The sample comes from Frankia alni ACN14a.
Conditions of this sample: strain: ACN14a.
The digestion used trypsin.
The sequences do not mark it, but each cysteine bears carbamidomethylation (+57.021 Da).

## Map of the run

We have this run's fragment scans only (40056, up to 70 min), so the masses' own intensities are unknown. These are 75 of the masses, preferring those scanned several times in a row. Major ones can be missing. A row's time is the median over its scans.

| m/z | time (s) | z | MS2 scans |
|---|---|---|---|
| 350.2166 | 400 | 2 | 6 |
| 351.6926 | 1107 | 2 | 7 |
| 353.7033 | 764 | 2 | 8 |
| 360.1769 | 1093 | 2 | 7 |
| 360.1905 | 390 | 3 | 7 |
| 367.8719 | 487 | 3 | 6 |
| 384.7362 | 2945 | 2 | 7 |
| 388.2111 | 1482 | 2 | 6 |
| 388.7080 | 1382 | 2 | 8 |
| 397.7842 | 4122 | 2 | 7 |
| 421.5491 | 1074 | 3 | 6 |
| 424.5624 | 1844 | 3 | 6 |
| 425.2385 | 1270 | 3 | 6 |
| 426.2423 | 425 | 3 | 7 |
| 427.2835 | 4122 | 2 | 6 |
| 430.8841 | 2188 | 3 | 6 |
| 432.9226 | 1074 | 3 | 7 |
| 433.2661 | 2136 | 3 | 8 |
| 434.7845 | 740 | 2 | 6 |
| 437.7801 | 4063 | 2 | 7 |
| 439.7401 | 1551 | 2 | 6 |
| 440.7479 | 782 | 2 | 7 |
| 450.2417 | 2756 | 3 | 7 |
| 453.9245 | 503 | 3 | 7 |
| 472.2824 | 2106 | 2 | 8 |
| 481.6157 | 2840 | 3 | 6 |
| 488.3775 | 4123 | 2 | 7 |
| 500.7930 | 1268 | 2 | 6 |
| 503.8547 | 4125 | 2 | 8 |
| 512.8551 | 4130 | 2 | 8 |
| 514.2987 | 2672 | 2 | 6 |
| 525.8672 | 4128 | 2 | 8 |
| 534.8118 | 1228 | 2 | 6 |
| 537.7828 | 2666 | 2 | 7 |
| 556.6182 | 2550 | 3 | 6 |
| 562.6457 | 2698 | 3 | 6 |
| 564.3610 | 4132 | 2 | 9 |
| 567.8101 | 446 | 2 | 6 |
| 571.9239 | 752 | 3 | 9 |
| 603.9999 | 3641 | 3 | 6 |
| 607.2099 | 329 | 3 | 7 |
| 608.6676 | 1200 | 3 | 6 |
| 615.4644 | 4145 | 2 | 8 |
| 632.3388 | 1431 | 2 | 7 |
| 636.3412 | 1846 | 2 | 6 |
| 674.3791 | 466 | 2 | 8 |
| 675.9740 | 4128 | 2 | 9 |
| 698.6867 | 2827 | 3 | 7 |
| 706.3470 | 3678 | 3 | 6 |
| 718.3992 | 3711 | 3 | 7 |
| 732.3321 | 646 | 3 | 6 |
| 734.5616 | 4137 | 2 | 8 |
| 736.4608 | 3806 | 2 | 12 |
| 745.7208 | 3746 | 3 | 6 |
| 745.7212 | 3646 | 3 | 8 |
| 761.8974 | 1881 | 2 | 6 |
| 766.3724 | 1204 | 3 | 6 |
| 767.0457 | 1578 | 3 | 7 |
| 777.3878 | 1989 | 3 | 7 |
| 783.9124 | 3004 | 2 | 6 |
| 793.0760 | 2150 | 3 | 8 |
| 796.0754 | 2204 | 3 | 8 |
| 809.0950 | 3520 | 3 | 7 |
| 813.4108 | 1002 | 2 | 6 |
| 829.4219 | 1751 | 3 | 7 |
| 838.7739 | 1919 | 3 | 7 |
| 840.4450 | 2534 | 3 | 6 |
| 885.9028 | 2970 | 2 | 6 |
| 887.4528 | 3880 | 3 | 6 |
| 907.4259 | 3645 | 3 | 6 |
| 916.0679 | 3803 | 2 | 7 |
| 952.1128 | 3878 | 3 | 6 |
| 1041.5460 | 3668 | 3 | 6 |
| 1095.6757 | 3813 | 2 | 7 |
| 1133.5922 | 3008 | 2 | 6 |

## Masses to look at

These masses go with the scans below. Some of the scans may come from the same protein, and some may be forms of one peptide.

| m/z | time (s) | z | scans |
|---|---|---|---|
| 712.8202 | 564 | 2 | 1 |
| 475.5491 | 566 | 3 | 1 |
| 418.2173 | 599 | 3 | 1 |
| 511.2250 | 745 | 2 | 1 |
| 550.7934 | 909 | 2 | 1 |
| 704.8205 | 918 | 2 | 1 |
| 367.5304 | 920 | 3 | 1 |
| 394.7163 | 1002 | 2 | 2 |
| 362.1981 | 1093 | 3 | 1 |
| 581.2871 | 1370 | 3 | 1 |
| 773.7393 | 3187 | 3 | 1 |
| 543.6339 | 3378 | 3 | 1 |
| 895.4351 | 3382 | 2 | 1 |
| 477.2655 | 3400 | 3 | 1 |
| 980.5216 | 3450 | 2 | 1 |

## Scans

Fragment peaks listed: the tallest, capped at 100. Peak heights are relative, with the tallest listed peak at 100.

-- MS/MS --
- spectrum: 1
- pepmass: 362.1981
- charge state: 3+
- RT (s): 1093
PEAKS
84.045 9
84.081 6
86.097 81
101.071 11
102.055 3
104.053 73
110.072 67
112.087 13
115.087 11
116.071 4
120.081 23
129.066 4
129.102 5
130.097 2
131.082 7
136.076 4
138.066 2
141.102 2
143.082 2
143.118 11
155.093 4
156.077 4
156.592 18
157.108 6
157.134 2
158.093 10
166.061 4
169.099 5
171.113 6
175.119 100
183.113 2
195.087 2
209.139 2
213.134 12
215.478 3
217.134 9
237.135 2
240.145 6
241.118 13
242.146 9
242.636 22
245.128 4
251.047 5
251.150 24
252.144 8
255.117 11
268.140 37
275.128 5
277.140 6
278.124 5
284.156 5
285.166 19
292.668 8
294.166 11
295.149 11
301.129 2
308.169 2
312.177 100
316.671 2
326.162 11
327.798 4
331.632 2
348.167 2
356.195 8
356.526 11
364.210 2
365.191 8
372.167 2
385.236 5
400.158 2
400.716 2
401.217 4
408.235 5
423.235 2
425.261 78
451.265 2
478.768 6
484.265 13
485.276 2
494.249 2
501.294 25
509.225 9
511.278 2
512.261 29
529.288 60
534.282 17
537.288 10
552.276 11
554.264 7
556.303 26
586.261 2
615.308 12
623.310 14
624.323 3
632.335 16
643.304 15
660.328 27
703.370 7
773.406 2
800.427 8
Peak annotations: 175.119 [y(1)+] | 312.177 [y(2)+] | 156.592 [y(2)++] | 425.261 [y(3)+] | 213.134 [y(3)++] | 556.303 [y(4)+] | 703.370 [y(5)+] | 800.427 [y(6)+] | 400.716 [y(6)++] | 478.768 [y(7)++] | 285.166 [b(2)+] | 529.288 [b(4)+] | 660.328 [b(5)+] | 773.406 [b(6)+] | 157.108 [y(1)-H2O+] | 158.093 [y(1)-NH3+] | 294.166 [y(2)-H2O+] | 295.149 [y(2)-NH3+] | 408.235 [y(3)-NH3+] | 268.140 [b(2)-NH3+] | 364.210 [b(3)-H2O+] | 365.191 [b(3)-NH3+] | 511.278 [b(4)-H2O+] | 512.261 [b(4)-NH3+] | 643.304 [b(5)-NH3+] | 101.071 [a(1)+] | 501.294 [a(4)+] | 632.335 [a(5)+] | 356.195 [precursor-H2O+++] | 356.526 [precursor-NH3+++] | 217.134 [int(PF-CO)] | 245.128 [int(PF)] | 251.150 [int(IH)] | 84.045 [imm. Q-NH3] | 86.097 [imm. L/I] | 104.053 [imm. M] | 110.072 [imm. H] | 112.087 [imm. R-NH3] | 120.081 [imm. F]
What it could be:
  QRPFMIHR (firm)
Protein: Threonine--tRNA ligase (thrS, Q0RFD7)

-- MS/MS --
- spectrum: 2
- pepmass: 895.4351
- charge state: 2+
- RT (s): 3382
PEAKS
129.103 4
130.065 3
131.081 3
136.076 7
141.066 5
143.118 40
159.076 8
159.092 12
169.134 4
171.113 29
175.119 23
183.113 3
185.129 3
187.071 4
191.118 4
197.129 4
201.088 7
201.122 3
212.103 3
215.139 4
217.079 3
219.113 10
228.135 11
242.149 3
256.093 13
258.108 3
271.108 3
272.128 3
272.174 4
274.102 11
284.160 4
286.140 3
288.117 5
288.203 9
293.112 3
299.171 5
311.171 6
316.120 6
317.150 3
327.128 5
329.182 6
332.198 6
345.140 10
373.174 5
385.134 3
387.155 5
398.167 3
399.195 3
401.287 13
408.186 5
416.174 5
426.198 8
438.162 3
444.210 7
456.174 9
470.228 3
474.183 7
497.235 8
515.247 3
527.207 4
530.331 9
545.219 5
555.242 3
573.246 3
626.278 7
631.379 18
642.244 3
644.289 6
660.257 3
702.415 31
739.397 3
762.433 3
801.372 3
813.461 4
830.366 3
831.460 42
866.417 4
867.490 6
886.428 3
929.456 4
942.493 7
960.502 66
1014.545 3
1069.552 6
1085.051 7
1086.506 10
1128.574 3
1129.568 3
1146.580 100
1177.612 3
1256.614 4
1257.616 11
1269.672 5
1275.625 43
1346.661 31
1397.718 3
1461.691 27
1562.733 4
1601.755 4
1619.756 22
Peak annotations: 175.119 [y(1)+] | 288.203 [y(2)+] | 401.287 [y(3)+] | 530.331 [y(4)+] | 631.379 [y(5)+] | 702.415 [y(6)+] | 831.460 [y(7)+] | 960.502 [y(8)+] | 1146.580 [y(9)+] | 1275.625 [y(10)+] | 1346.661 [y(11)+] | 1461.691 [y(12)+] | 1562.733 [y(13)+] | 1619.756 [y(14)+] | 171.113 [b(2)+] | 228.135 [b(3)+] | 329.182 [b(4)+] | 444.210 [b(5)+] | 515.247 [b(6)+] | 644.289 [b(7)+] | 830.366 [b(8)+] | 942.493 [y(8)-H2O+] | 1128.574 [y(9)-H2O+] | 1257.616 [y(10)-H2O+] | 1601.755 [y(14)-H2O+] | 801.372 [y(14)-H2O++] | 311.171 [b(4)-H2O+] | 426.198 [b(5)-H2O+] | 497.235 [b(6)-H2O+] | 626.278 [b(7)-H2O+] | 143.118 [a(2)+] | 886.428 [precursor-H2O++] | 131.081 [int(GT-CO)] | 141.066 [int(GT-H2O)] | 159.076 [int(GT)] | 187.071 [int(DA)] | 201.088 [int(AE)] | 256.093 [int(GTD-H2O)] | 274.102 [int(GTD)] | 288.117 [int(TDA)] | 345.140 [int(GTDA)] | 373.174 [int(VGTD)] | 159.092 [imm. W] | 1129.568 [y(9)-H2O+ isotope]
What it could be:
  AVGTDAEWEEATELLR (firm)
Protein: Threonine--tRNA ligase (thrS, Q0RFD7)

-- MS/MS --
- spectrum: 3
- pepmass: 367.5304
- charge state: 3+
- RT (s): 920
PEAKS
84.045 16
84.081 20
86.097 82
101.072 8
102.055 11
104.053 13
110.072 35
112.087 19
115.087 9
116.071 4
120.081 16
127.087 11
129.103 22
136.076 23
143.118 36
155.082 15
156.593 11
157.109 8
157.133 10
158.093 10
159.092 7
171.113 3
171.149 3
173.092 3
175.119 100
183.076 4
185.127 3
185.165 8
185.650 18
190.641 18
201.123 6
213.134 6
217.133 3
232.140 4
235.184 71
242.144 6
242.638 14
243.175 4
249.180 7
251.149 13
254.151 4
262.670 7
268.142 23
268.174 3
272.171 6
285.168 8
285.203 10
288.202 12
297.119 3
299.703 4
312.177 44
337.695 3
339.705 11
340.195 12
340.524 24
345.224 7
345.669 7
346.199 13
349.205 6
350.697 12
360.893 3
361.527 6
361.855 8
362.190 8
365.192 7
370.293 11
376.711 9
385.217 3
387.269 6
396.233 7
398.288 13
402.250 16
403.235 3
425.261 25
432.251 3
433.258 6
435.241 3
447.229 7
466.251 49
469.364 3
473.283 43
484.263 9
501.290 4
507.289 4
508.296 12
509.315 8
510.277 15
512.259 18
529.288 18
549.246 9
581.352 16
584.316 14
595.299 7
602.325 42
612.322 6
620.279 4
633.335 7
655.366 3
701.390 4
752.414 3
Relative to scan 1, the neutral mass is about 16.00 Da heavier. The peaks in common include scan 1's b(2)+, b(4)+, y(1)+, y(2)+, y(2)++, y(3)+ and y(3)++.
Peak annotations: 175.119 [y(1)+] | 312.177 [y(2)+] | 156.593 [y(2)++] | 425.261 [y(3)+] | 213.134 [y(3)++] | 285.168 [b(2)+] | 529.288 [b(4)+] | 157.109 [y(1)-H2O+] | 158.093 [y(1)-NH3+] | 508.296 [y(4)-CH4SO+] | 655.366 [y(5)-CH4SO+] | 268.142 [b(2)-NH3+] | 365.192 [b(3)-NH3+] | 512.259 [b(4)-NH3+] | 612.322 [b(5)-CH4SO+] | 101.072 [a(1)+] | 501.290 [a(4)+] | 346.199 [precursor-CH4SO+++] | 361.527 [precursor-H2O+++] | 361.855 [precursor-NH3+++] | 84.045 [imm. Q-NH3] | 86.097 [imm. L/I] | 104.053 [imm. M] | 110.072 [imm. H] | 112.087 [imm. R-NH3] | 120.081 [imm. F] | 362.190 [precursor-NH3+++ isotope]
What it could be:
  QRPFM[Oxidation]IHR (firm)
Protein: Threonine--tRNA ligase (thrS, Q0RFD7)
Likely co-fragmented peptide: RKLVEANLR (3+), giving 285.203 [b(2)+] | 288.202 [y(2)+] | 398.288 [b(3)+] | 473.283 [y(4)+] | 602.325 [y(5)+] | 701.390 [y(6)+]

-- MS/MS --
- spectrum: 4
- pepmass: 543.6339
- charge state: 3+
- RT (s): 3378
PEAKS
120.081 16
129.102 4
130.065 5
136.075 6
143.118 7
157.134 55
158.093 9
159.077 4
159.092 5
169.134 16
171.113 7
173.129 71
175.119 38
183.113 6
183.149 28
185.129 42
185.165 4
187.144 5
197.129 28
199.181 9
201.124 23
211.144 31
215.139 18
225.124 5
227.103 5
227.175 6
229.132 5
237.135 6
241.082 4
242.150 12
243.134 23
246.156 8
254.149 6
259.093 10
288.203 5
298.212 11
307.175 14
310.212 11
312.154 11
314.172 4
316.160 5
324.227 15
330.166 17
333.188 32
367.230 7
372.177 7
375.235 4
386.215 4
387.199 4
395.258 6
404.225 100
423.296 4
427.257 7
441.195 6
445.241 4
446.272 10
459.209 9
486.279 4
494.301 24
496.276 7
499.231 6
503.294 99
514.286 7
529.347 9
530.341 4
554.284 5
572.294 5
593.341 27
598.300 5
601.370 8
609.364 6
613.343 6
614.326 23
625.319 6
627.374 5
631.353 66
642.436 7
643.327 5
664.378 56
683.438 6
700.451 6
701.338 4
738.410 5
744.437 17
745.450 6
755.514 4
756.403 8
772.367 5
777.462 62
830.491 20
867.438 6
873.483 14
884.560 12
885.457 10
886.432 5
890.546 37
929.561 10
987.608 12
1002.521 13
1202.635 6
Peak annotations: 175.119 [y(1)+] | 246.156 [y(2)+] | 333.188 [y(3)+] | 404.225 [y(4)+] | 503.294 [y(5)+] | 631.353 [y(6)+] | 744.437 [y(7)+] | 873.483 [y(8)+] | 1002.521 [y(9)+] | 1202.635 [y(11)+] | 185.129 [b(2)+] | 298.212 [b(3)+] | 427.257 [b(4)+] | 514.286 [b(5)+] | 627.374 [b(6)+] | 885.457 [b(8)+] | 158.093 [y(1)-NH3+] | 229.132 [y(2)-NH3+] | 316.160 [y(3)-NH3+] | 386.215 [y(4)-H2O+] | 387.199 [y(4)-NH3+] | 613.343 [y(6)-H2O+] | 614.326 [y(6)-NH3+] | 307.175 [y(6)-H2O++] | 496.276 [b(5)-H2O+] | 609.364 [b(6)-H2O+] | 738.410 [b(7)-H2O+] | 867.438 [b(8)-H2O+] | 157.134 [a(2)+] | 143.118 [int(VA-CO)] | 159.077 [int(AS)] | 171.113 [int(VA)] | 199.181 [int(LL-CO)] | 215.139 [int(LE-CO)] | 225.124 [int(LE-H2O)] | 227.175 [int(LL)] | 241.082 [int(EE-H2O)] | 242.150 [int(LQ)] | 243.134 [int(LE)] | 259.093 [int(EE)] | 372.177 [int(LEE)] | 459.209 [int(ESLE)]
What it could be:
  ALLESLEELQVASAR (firm)
Protein: RNA polymerase sigma factor 70 region 4 type 2 domain-containing protein (FRAAL0117, Q0RUE3)
Likely co-fragmented peptide: TVELLVALAR (2+), giving 201.124 [b(2)+] | 330.166 [b(3)+] | 529.347 [y(5)+] | 755.514 [y(7)+] | 884.560 [y(8)+]

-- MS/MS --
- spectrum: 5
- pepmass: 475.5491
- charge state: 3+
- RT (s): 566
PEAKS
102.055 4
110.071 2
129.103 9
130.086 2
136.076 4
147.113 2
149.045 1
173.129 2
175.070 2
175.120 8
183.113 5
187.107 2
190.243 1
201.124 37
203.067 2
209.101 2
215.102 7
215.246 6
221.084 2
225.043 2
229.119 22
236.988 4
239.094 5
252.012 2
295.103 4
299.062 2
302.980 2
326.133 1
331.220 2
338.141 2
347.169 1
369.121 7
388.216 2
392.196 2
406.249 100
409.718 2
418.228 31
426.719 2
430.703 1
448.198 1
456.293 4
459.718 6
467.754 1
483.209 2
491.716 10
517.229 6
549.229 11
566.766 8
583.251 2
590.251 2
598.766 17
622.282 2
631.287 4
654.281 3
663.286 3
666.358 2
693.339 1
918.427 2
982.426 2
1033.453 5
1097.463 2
Peak annotations: 147.113 [y(1)+] | 693.339 [y(5)+] | 347.169 [y(5)++] | 448.198 [y(7)++] | 982.426 [y(8)+] | 491.716 [y(8)++] | 1097.463 [y(9)+] | 549.229 [y(9)++] | 598.766 [y(10)++] | 663.286 [y(11)++] | 229.119 [b(2)+] | 129.103 [y(1)-H2O+] | 130.086 [y(1)-NH3+] | 918.427 [y(8)-CH4SO+] | 459.718 [y(8)-CH4SO++] | 1033.453 [y(9)-CH4SO+] | 517.229 [y(9)-CH4SO++] | 566.766 [y(10)-CH4SO++] | 590.251 [y(10)-NH3++] | 631.287 [y(11)-CH4SO++] | 654.281 [y(11)-H2O++] | 201.124 [a(2)+] | 102.055 [imm. E]
What it could be:
  VEVDSSDDRM[Oxidation]QK (firm)
Protein: Threonine--tRNA ligase (thrS, Q0RFD7)

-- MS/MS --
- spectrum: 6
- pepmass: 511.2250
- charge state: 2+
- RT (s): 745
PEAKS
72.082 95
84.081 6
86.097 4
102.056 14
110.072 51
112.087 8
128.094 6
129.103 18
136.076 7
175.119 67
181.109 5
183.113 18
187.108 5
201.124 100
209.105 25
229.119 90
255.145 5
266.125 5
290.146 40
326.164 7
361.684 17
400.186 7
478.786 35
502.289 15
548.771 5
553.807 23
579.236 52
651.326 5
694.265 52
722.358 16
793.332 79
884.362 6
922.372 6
Against scan 5, the neutral mass is about 403.19 Da lighter. Shared peaks include that scan's b(2)+. Shifted by that mass: that scan's y(5)+ to 290.146 (y(2)+ here), y(8)+ to 579.236 (y(5)+ here), y(9)+ to 694.265 (y(6)+ here).
Peak annotations: 175.119 [y(1)+] | 290.146 [y(2)+] | 579.236 [y(5)+] | 694.265 [y(6)+] | 793.332 [y(7)+] | 922.372 [y(8)+] | 229.119 [b(2)+] | 201.124 [a(2)+] | 72.082 [imm. V] | 102.056 [imm. E] | 112.087 [imm. R-NH3]
What it could be:
  VEVDSSDDR (firm)
Protein: Threonine--tRNA ligase (thrS, Q0RFD7)

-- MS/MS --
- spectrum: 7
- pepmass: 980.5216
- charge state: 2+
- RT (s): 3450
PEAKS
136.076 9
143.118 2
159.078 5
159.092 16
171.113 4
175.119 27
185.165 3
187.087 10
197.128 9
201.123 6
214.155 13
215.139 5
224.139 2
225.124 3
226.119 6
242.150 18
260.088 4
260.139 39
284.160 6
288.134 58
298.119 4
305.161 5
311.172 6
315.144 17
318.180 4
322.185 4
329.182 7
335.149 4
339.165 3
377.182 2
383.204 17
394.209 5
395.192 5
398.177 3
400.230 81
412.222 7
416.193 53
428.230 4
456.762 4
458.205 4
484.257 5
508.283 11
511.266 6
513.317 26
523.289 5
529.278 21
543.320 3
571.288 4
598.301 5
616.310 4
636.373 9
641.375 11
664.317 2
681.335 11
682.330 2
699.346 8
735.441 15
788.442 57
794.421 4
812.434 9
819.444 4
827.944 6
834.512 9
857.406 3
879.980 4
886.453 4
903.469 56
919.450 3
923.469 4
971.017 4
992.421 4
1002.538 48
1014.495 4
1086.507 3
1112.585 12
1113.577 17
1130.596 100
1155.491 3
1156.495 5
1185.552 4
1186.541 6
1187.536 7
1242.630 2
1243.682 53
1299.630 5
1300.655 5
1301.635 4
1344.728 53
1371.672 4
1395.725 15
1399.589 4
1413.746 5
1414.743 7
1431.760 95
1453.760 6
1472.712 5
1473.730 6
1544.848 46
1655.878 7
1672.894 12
Peak annotations: 175.119 [y(1)+] | 400.230 [y(3)+] | 513.317 [y(4)+] | 641.375 [y(5)+] | 788.442 [y(6)+] | 903.469 [y(7)+] | 1002.538 [y(8)+] | 1130.596 [y(9)+] | 1243.682 [y(10)+] | 1344.728 [y(11)+] | 1431.760 [y(12)+] | 1544.848 [y(13)+] | 1672.894 [y(14)+] | 288.134 [b(2)+] | 416.193 [b(3)+] | 529.278 [b(4)+] | 616.310 [b(5)+] | 383.204 [y(3)-NH3+] | 1112.585 [y(9)-H2O+] | 1113.577 [y(9)-NH3+] | 1413.746 [y(12)-H2O+] | 1414.743 [y(12)-NH3+] | 1655.878 [y(14)-NH3+] | 827.944 [y(14)-H2O++] | 511.266 [b(4)-H2O+] | 598.301 [b(5)-H2O+] | 699.346 [b(6)-H2O+] | 812.434 [b(7)-H2O+] | 260.139 [a(2)+] | 197.128 [int(TI-H2O)] | 201.123 [int(LS)] | 214.155 [int(QL-CO)] | 215.139 [int(TI)] | 226.119 [int(PQ)] | 242.150 [int(QL)] | 311.172 [int(QLS-H2O)] | 315.144 [int(WQ)] | 329.182 [int(QLS)] | 428.230 [int(WQL)] | 159.092 [imm. W]
What it could be:
  TWQLSTIQVDFQLPQR (firm)
Protein: Threonine--tRNA ligase (thrS, Q0RFD7)

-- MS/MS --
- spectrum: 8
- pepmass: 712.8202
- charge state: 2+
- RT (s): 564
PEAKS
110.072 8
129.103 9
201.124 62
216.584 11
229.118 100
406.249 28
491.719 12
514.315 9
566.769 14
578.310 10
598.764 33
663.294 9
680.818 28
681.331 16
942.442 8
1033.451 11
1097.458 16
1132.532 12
Same neutral mass as scan 5, in a different charge state and at about the same time. Recurring here: that scan's b(2)+, y(8)++, y(9)+, y(10)++ and y(11)++.
Peak annotations: 578.310 [y(4)+] | 491.719 [y(8)++] | 1097.458 [y(9)+] | 598.764 [y(10)++] | 663.294 [y(11)++] | 229.118 [b(2)+] | 129.103 [y(1)-H2O+] | 514.315 [y(4)-CH4SO+] | 1132.532 [y(10)-CH4SO+] | 566.769 [y(10)-CH4SO++] | 201.124 [a(2)+]
What it could be:
  VEVDSSDDRM[Oxidation]QK (good)
Protein: Threonine--tRNA ligase (thrS, Q0RFD7)

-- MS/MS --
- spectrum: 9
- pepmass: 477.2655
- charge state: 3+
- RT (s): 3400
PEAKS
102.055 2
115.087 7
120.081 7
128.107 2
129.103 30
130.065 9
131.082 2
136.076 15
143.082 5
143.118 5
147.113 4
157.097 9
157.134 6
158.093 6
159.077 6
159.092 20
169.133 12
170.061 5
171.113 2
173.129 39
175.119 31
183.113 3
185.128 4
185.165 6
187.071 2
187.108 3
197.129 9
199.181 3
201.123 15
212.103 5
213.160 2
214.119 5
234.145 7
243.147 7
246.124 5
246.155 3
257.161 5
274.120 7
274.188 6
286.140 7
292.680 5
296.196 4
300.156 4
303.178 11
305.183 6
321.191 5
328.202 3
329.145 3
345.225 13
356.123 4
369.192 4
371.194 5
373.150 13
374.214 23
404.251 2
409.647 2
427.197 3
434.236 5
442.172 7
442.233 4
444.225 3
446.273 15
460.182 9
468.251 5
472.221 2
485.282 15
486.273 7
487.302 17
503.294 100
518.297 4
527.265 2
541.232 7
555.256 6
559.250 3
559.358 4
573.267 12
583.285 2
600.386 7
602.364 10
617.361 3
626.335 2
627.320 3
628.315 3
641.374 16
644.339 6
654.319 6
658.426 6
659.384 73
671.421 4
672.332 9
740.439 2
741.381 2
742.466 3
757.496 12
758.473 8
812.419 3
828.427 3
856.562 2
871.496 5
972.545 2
Peak annotations: 175.119 [y(1)+] | 274.188 [y(2)+] | 345.225 [y(3)+] | 446.273 [y(4)+] | 503.294 [y(5)+] | 602.364 [y(6)+] | 659.384 [y(7)+] | 972.545 [y(10)+] | 201.123 [b(2)+] | 573.267 [b(5)+] | 672.332 [b(6)+] | 828.427 [b(8)+] | 158.093 [y(1)-NH3+] | 257.161 [y(2)-NH3+] | 328.202 [y(3)-NH3+] | 485.282 [y(5)-H2O+] | 486.273 [y(5)-NH3+] | 243.147 [y(5)-H2O++] | 292.680 [y(6)-H2O++] | 641.374 [y(7)-H2O+] | 321.191 [y(7)-H2O++] | 740.439 [y(8)-H2O+] | 183.113 [b(2)-H2O+] | 369.192 [b(3)-H2O+] | 555.256 [b(5)-H2O+] | 654.319 [b(6)-H2O+] | 173.129 [a(2)+] | 644.339 [a(6)+] | 129.103 [int(VG-CO)] | 131.082 [int(GT-CO)] | 143.118 [int(AV-CO)] | 157.097 [int(VG)] | 159.077 [int(GT)] | 171.113 [int(AV)] | 187.071 [int(AD)] | 214.119 [int(GVG)] | 246.124 [int(SW-CO)] | 274.120 [int(SW)] | 286.140 [int(ADV)] | 371.194 [int(DVVG)] | 373.150 [int(WAD)] | 460.182 [int(SWAD)] | 472.221 [int(WADV)] | 159.092 [imm. W]
What it could be:
  LSWADVVGVGTAVR (firm)
Protein: 10 kDa chaperonin (FRAAL1538, Q0RQI0)

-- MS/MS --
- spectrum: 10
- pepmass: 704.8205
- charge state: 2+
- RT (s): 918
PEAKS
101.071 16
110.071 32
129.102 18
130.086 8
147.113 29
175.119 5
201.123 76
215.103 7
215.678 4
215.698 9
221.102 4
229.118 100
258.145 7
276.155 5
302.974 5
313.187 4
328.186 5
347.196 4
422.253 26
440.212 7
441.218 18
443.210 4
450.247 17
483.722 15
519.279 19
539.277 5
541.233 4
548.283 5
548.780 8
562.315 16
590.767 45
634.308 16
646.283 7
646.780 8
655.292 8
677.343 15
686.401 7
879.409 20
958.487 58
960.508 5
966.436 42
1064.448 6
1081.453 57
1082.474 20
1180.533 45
Against scan 5, this peptide measures about 16.00 Da lighter. Shared peaks include that scan's b(2)+ and y(1)+. Moved by the same mass, divided by the ion's charge: that scan's y(5)+ to 677.343, y(8)+ to 966.436, y(8)++ to 483.722, y(9)+ to 1081.453, y(9)++ to 541.233.
Peak annotations: 147.113 [y(1)+] | 562.315 [y(4)+] | 677.343 [y(5)+] | 879.409 [y(7)+] | 966.436 [y(8)+] | 483.722 [y(8)++] | 1081.453 [y(9)+] | 541.233 [y(9)++] | 1180.533 [y(10)+] | 590.767 [y(10)++] | 655.292 [y(11)++] | 229.118 [b(2)+] | 328.186 [b(3)+] | 443.210 [b(4)+] | 129.102 [y(1)-H2O+] | 130.086 [y(1)-NH3+] | 258.145 [y(2)-NH3+] | 1064.448 [y(9)-NH3+] | 646.283 [y(11)-H2O++] | 646.780 [y(11)-NH3++] | 201.123 [a(2)+] | 215.103 [int(VD)] | 101.071 [imm. Q]
What it could be:
  VEVDSSDDRMQK (firm)
Protein: Threonine--tRNA ligase (thrS, Q0RFD7)

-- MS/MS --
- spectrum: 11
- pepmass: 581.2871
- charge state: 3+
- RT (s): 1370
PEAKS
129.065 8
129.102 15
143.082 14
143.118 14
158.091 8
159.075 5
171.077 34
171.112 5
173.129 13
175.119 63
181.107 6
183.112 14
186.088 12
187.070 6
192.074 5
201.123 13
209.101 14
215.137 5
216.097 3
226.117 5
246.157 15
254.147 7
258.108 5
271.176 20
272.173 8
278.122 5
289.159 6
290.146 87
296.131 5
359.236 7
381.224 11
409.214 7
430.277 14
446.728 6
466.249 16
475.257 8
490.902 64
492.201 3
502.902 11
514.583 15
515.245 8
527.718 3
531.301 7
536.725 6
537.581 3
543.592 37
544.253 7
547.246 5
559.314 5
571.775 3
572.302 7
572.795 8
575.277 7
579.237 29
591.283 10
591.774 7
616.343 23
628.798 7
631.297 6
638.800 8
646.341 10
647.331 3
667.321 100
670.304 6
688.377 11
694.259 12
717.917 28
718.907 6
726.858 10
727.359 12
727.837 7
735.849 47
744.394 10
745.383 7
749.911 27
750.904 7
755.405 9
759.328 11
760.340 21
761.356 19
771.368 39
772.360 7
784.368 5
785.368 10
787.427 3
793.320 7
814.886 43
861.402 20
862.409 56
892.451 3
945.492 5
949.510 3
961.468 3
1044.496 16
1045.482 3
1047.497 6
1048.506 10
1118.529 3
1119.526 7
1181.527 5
Relative to scan 6, the neutral mass is about 720.40 Da heavier. Shared peaks include that scan's y(1)+, y(2)+, y(5)+, y(6)+ and y(7)+. Moved by the same mass: scan 6's b(2)+ to 949.510 (b(9)+ here).
Peak annotations: 175.119 [y(1)+] | 290.146 [y(2)+] | 492.201 [y(4)+] | 579.237 [y(5)+] | 694.259 [y(6)+] | 793.320 [y(7)+] | 638.800 [y(11)++] | 667.321 [y(12)++] | 735.849 [y(13)++] | 490.902 [y(13)+++] | 771.368 [y(14)++] | 514.583 [y(14)+++] | 814.886 [y(15)++] | 543.592 [y(15)+++] | 201.123 [b(2)+] | 409.214 [b(4)+] | 466.249 [b(5)+] | 949.510 [b(9)+] | 475.257 [b(9)++] | 726.858 [b(14)++] | 784.368 [b(15)++] | 158.091 [y(1)-NH3+] | 183.112 [b(2)-H2O+] | 254.147 [b(3)-H2O+] | 173.129 [a(2)+] | 381.224 [a(4)+] | 575.277 [precursor-H2O+++] | 727.359 [b(14)++ isotope]
What it could be:
  LSAHGVRVEVDSSDDR (firm)
Protein: Threonine--tRNA ligase (thrS, Q0RFD7)

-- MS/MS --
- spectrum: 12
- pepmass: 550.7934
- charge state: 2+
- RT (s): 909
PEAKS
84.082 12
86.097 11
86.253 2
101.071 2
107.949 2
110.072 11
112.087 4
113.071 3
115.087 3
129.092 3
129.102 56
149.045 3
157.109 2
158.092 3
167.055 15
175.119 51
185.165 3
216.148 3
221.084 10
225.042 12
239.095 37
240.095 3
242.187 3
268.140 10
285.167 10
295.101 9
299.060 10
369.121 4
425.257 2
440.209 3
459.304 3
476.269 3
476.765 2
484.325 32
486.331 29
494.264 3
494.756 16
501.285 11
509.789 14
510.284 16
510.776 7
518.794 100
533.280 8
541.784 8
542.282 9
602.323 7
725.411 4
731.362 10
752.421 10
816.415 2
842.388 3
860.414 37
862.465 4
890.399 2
Same neutral mass as scan 3, in a different charge state and at about the same time. Recurring here: scan 3's b(2)+, y(1)+ and y(3)+.
Peak annotations: 175.119 [y(1)+] | 425.257 [y(3)+] | 816.415 [y(6)+] | 285.167 [b(2)+] | 157.109 [y(1)-H2O+] | 158.092 [y(1)-NH3+] | 752.421 [y(6)-CH4SO+] | 268.140 [b(2)-NH3+] | 725.411 [b(6)-CH4SO+] | 862.465 [b(7)-CH4SO+] | 101.071 [a(1)+] | 518.794 [precursor-CH4SO++] | 541.784 [precursor-H2O++] | 542.282 [precursor-NH3++] | 86.097 [imm. L/I] | 110.072 [imm. H] | 112.087 [imm. R-NH3]
What it could be:
  QRPFM[Oxidation]IHR (good)
Protein: Threonine--tRNA ligase (thrS, Q0RFD7)

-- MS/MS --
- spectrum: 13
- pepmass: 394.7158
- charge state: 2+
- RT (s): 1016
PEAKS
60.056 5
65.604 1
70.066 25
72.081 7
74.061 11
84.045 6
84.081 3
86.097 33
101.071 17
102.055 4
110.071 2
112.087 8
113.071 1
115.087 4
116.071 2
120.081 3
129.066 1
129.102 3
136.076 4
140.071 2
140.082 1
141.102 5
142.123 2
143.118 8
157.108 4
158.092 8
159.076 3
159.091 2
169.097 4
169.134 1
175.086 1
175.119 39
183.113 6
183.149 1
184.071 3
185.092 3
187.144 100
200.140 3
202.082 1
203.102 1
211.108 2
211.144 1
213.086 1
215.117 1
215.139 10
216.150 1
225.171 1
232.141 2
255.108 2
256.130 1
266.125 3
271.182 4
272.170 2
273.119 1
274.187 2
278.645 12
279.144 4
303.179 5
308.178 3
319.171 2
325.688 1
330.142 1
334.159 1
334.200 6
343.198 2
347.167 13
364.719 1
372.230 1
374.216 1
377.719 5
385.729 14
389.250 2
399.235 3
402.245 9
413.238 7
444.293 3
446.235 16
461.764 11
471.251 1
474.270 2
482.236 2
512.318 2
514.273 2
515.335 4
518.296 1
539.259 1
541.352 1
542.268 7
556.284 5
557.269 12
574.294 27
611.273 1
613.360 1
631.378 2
Peak annotations: 175.119 [y(1)+] | 347.167 [y(3)+] | 446.235 [y(4)+] | 574.294 [y(5)+] | 215.139 [b(2)+] | 343.198 [b(3)+] | 157.108 [y(1)-H2O+] | 158.092 [y(1)-NH3+] | 273.119 [y(2)-NH3+] | 330.142 [y(3)-NH3+] | 556.284 [y(5)-H2O+] | 557.269 [y(5)-NH3+] | 278.645 [y(5)-H2O++] | 74.061 [a(1)+] | 187.144 [a(2)+] | 72.081 [imm. V] | 84.045 [imm. Q-NH3] | 86.097 [imm. L/I] | 101.071 [imm. Q] | 112.087 [imm. R-NH3]
What it could be:
  TIQVGDR (good)
Protein: 10 kDa chaperonin (FRAAL1538, Q0RQI0)

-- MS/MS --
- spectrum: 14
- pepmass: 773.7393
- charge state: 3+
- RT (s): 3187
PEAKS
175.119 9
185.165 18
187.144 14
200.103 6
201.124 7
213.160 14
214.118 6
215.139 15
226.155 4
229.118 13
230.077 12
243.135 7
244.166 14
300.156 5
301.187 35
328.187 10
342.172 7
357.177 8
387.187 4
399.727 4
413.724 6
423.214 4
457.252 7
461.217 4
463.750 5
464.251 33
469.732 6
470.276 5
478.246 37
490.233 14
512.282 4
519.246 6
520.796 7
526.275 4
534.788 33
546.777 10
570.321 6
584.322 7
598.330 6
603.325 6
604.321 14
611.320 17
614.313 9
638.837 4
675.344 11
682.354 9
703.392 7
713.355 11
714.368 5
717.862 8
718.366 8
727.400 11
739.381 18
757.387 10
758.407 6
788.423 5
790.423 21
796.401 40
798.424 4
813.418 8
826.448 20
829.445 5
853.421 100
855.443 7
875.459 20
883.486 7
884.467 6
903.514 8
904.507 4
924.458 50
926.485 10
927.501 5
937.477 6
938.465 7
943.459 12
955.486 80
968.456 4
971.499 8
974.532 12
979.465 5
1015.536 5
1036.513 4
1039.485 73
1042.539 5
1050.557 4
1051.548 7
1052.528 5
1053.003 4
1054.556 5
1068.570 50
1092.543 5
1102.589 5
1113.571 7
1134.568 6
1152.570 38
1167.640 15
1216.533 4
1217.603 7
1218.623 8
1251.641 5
Peak annotations: 244.166 [y(2)+] | 301.187 [y(3)+] | 464.251 [y(4)+] | 611.320 [y(5)+] | 682.354 [y(6)+] | 739.381 [y(7)+] | 796.401 [y(8)+] | 853.421 [y(9)+] | 924.458 [y(10)+] | 1039.485 [y(11)+] | 1152.570 [y(12)+] | 1251.641 [y(13)+] | 214.118 [b(3)+] | 470.276 [b(5)+] | 598.330 [b(6)+] | 713.355 [b(7)+] | 826.448 [b(8)+] | 413.724 [b(8)++] | 955.486 [b(9)+] | 478.246 [b(9)++] | 1068.570 [b(10)+] | 534.788 [b(10)++] | 1167.640 [b(11)+] | 584.322 [b(11)++] | 226.155 [y(2)-H2O+] | 1134.568 [y(12)-H2O+] | 937.477 [b(9)-H2O+] | 938.465 [b(9)-NH3+] | 469.732 [b(9)-NH3++] | 1050.557 [b(10)-H2O+] | 1051.548 [b(10)-NH3+] | 526.275 [b(10)-NH3++] | 185.165 [int(LV-CO)] | 200.103 [int(AQ)] | 201.124 [int(DL-CO)] | 213.160 [int(LV)] | 215.139 [int(LE-CO)] | 229.118 [int(DL)] | 243.135 [int(LE)] | 300.156 [int(LDA)] | 328.187 [int(VLD)] | 357.177 [int(QDL)]
What it could be:
  AAAQKQDLELVLDAGGGAFYGPK (firm)
Protein: Threonine--tRNA ligase (thrS, Q0RFD7)

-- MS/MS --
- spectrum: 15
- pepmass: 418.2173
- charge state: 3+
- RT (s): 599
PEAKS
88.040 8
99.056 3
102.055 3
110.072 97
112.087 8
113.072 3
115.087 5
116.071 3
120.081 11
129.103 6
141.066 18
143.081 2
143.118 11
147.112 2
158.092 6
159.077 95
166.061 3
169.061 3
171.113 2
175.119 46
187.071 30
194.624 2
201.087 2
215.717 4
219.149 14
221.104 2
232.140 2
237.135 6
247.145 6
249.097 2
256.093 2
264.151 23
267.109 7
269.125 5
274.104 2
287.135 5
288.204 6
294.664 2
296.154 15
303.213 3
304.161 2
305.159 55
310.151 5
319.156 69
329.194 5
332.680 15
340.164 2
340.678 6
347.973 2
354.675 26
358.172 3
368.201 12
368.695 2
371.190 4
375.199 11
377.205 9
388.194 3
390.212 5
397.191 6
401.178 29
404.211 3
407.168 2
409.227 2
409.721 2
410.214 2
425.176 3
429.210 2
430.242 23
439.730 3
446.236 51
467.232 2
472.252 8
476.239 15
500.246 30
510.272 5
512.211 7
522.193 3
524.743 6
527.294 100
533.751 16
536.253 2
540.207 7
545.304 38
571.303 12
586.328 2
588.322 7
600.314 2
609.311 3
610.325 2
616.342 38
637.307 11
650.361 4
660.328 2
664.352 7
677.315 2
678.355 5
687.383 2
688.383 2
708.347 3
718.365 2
Peak annotations: 175.119 [y(1)+] | 304.161 [y(2)+] | 375.199 [y(3)+] | 446.236 [y(4)+] | 545.304 [y(5)+] | 616.342 [y(6)+] | 377.205 [y(7)++] | 401.178 [b(3)+] | 500.246 [b(4)+] | 637.307 [b(5)+] | 319.156 [b(5)++] | 708.347 [b(6)+] | 354.675 [b(6)++] | 404.211 [b(7)++] | 439.730 [b(8)++] | 158.092 [y(1)-NH3+] | 287.135 [y(2)-NH3+] | 358.172 [y(3)-NH3+] | 429.210 [y(4)-NH3+] | 527.294 [y(5)-H2O+] | 264.151 [y(5)-H2O++] | 368.201 [y(7)-H2O++] | 269.125 [b(2)-NH3+] | 310.151 [b(5)-H2O++] | 102.055 [a(1)+] | 472.252 [a(4)+] | 609.311 [a(5)+] | 115.087 [int(AA-CO)] | 143.081 [int(AA)] | 143.118 [int(AV-CO)] | 171.113 [int(AV)] | 201.087 [int(AE)] | 237.135 [int(VH)] | 371.190 [int(VAAE)] | 88.040 [imm. D] | 110.072 [imm. H] | 112.087 [imm. R-NH3]
What it could be:
  ERDVHAVAAER (firm)
Protein: 10 kDa chaperonin (FRAAL1538, Q0RQI0)

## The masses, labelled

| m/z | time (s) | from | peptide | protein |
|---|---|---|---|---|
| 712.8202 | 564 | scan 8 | VEVDSSDDRM[Oxidation]QK | thrS |
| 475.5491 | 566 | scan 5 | VEVDSSDDRM[Oxidation]QK | thrS |
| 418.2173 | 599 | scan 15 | ERDVHAVAAER | 10 kDa chaperonin (Q0RQI0) |
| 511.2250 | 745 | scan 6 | VEVDSSDDR | thrS |
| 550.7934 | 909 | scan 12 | QRPFM[Oxidation]IHR | thrS |
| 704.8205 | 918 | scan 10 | VEVDSSDDRMQK | thrS |
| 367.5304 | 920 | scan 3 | QRPFM[Oxidation]IHR | thrS |
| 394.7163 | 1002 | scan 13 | TIQVGDR | 10 kDa chaperonin (Q0RQI0) |
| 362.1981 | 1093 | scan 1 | QRPFMIHR | thrS |
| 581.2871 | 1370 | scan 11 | LSAHGVRVEVDSSDDR | thrS |
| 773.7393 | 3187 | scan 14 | AAAQKQDLELVLDAGGGAFYGPK | thrS |
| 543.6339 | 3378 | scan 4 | ALLESLEELQVASAR | RNA polymerase sigma factor 70 region 4 type 2 domain-containing protein (Q0RUE3) |
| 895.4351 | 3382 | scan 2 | AVGTDAEWEEATELLR | thrS |
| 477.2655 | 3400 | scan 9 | LSWADVVGVGTAVR | 10 kDa chaperonin (Q0RQI0) |
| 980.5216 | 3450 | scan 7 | TWQLSTIQVDFQLPQR | thrS |

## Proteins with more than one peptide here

- Scans 1, 2, 3, 5, 6, 7, 8, 10, 11, 12 and 14: 7 peptides of Threonine--tRNA ligase (thrS, Q0RFD7). These scans cover residues 481-519, 531-546, 559-566 and 616-634 of its 692 residues.
- Scans 9, 13 and 15: 3 peptides of 10 kDa chaperonin (FRAAL1538, Q0RQI0). These scans cover residues 67-87 and 110-120 of its 130 residues.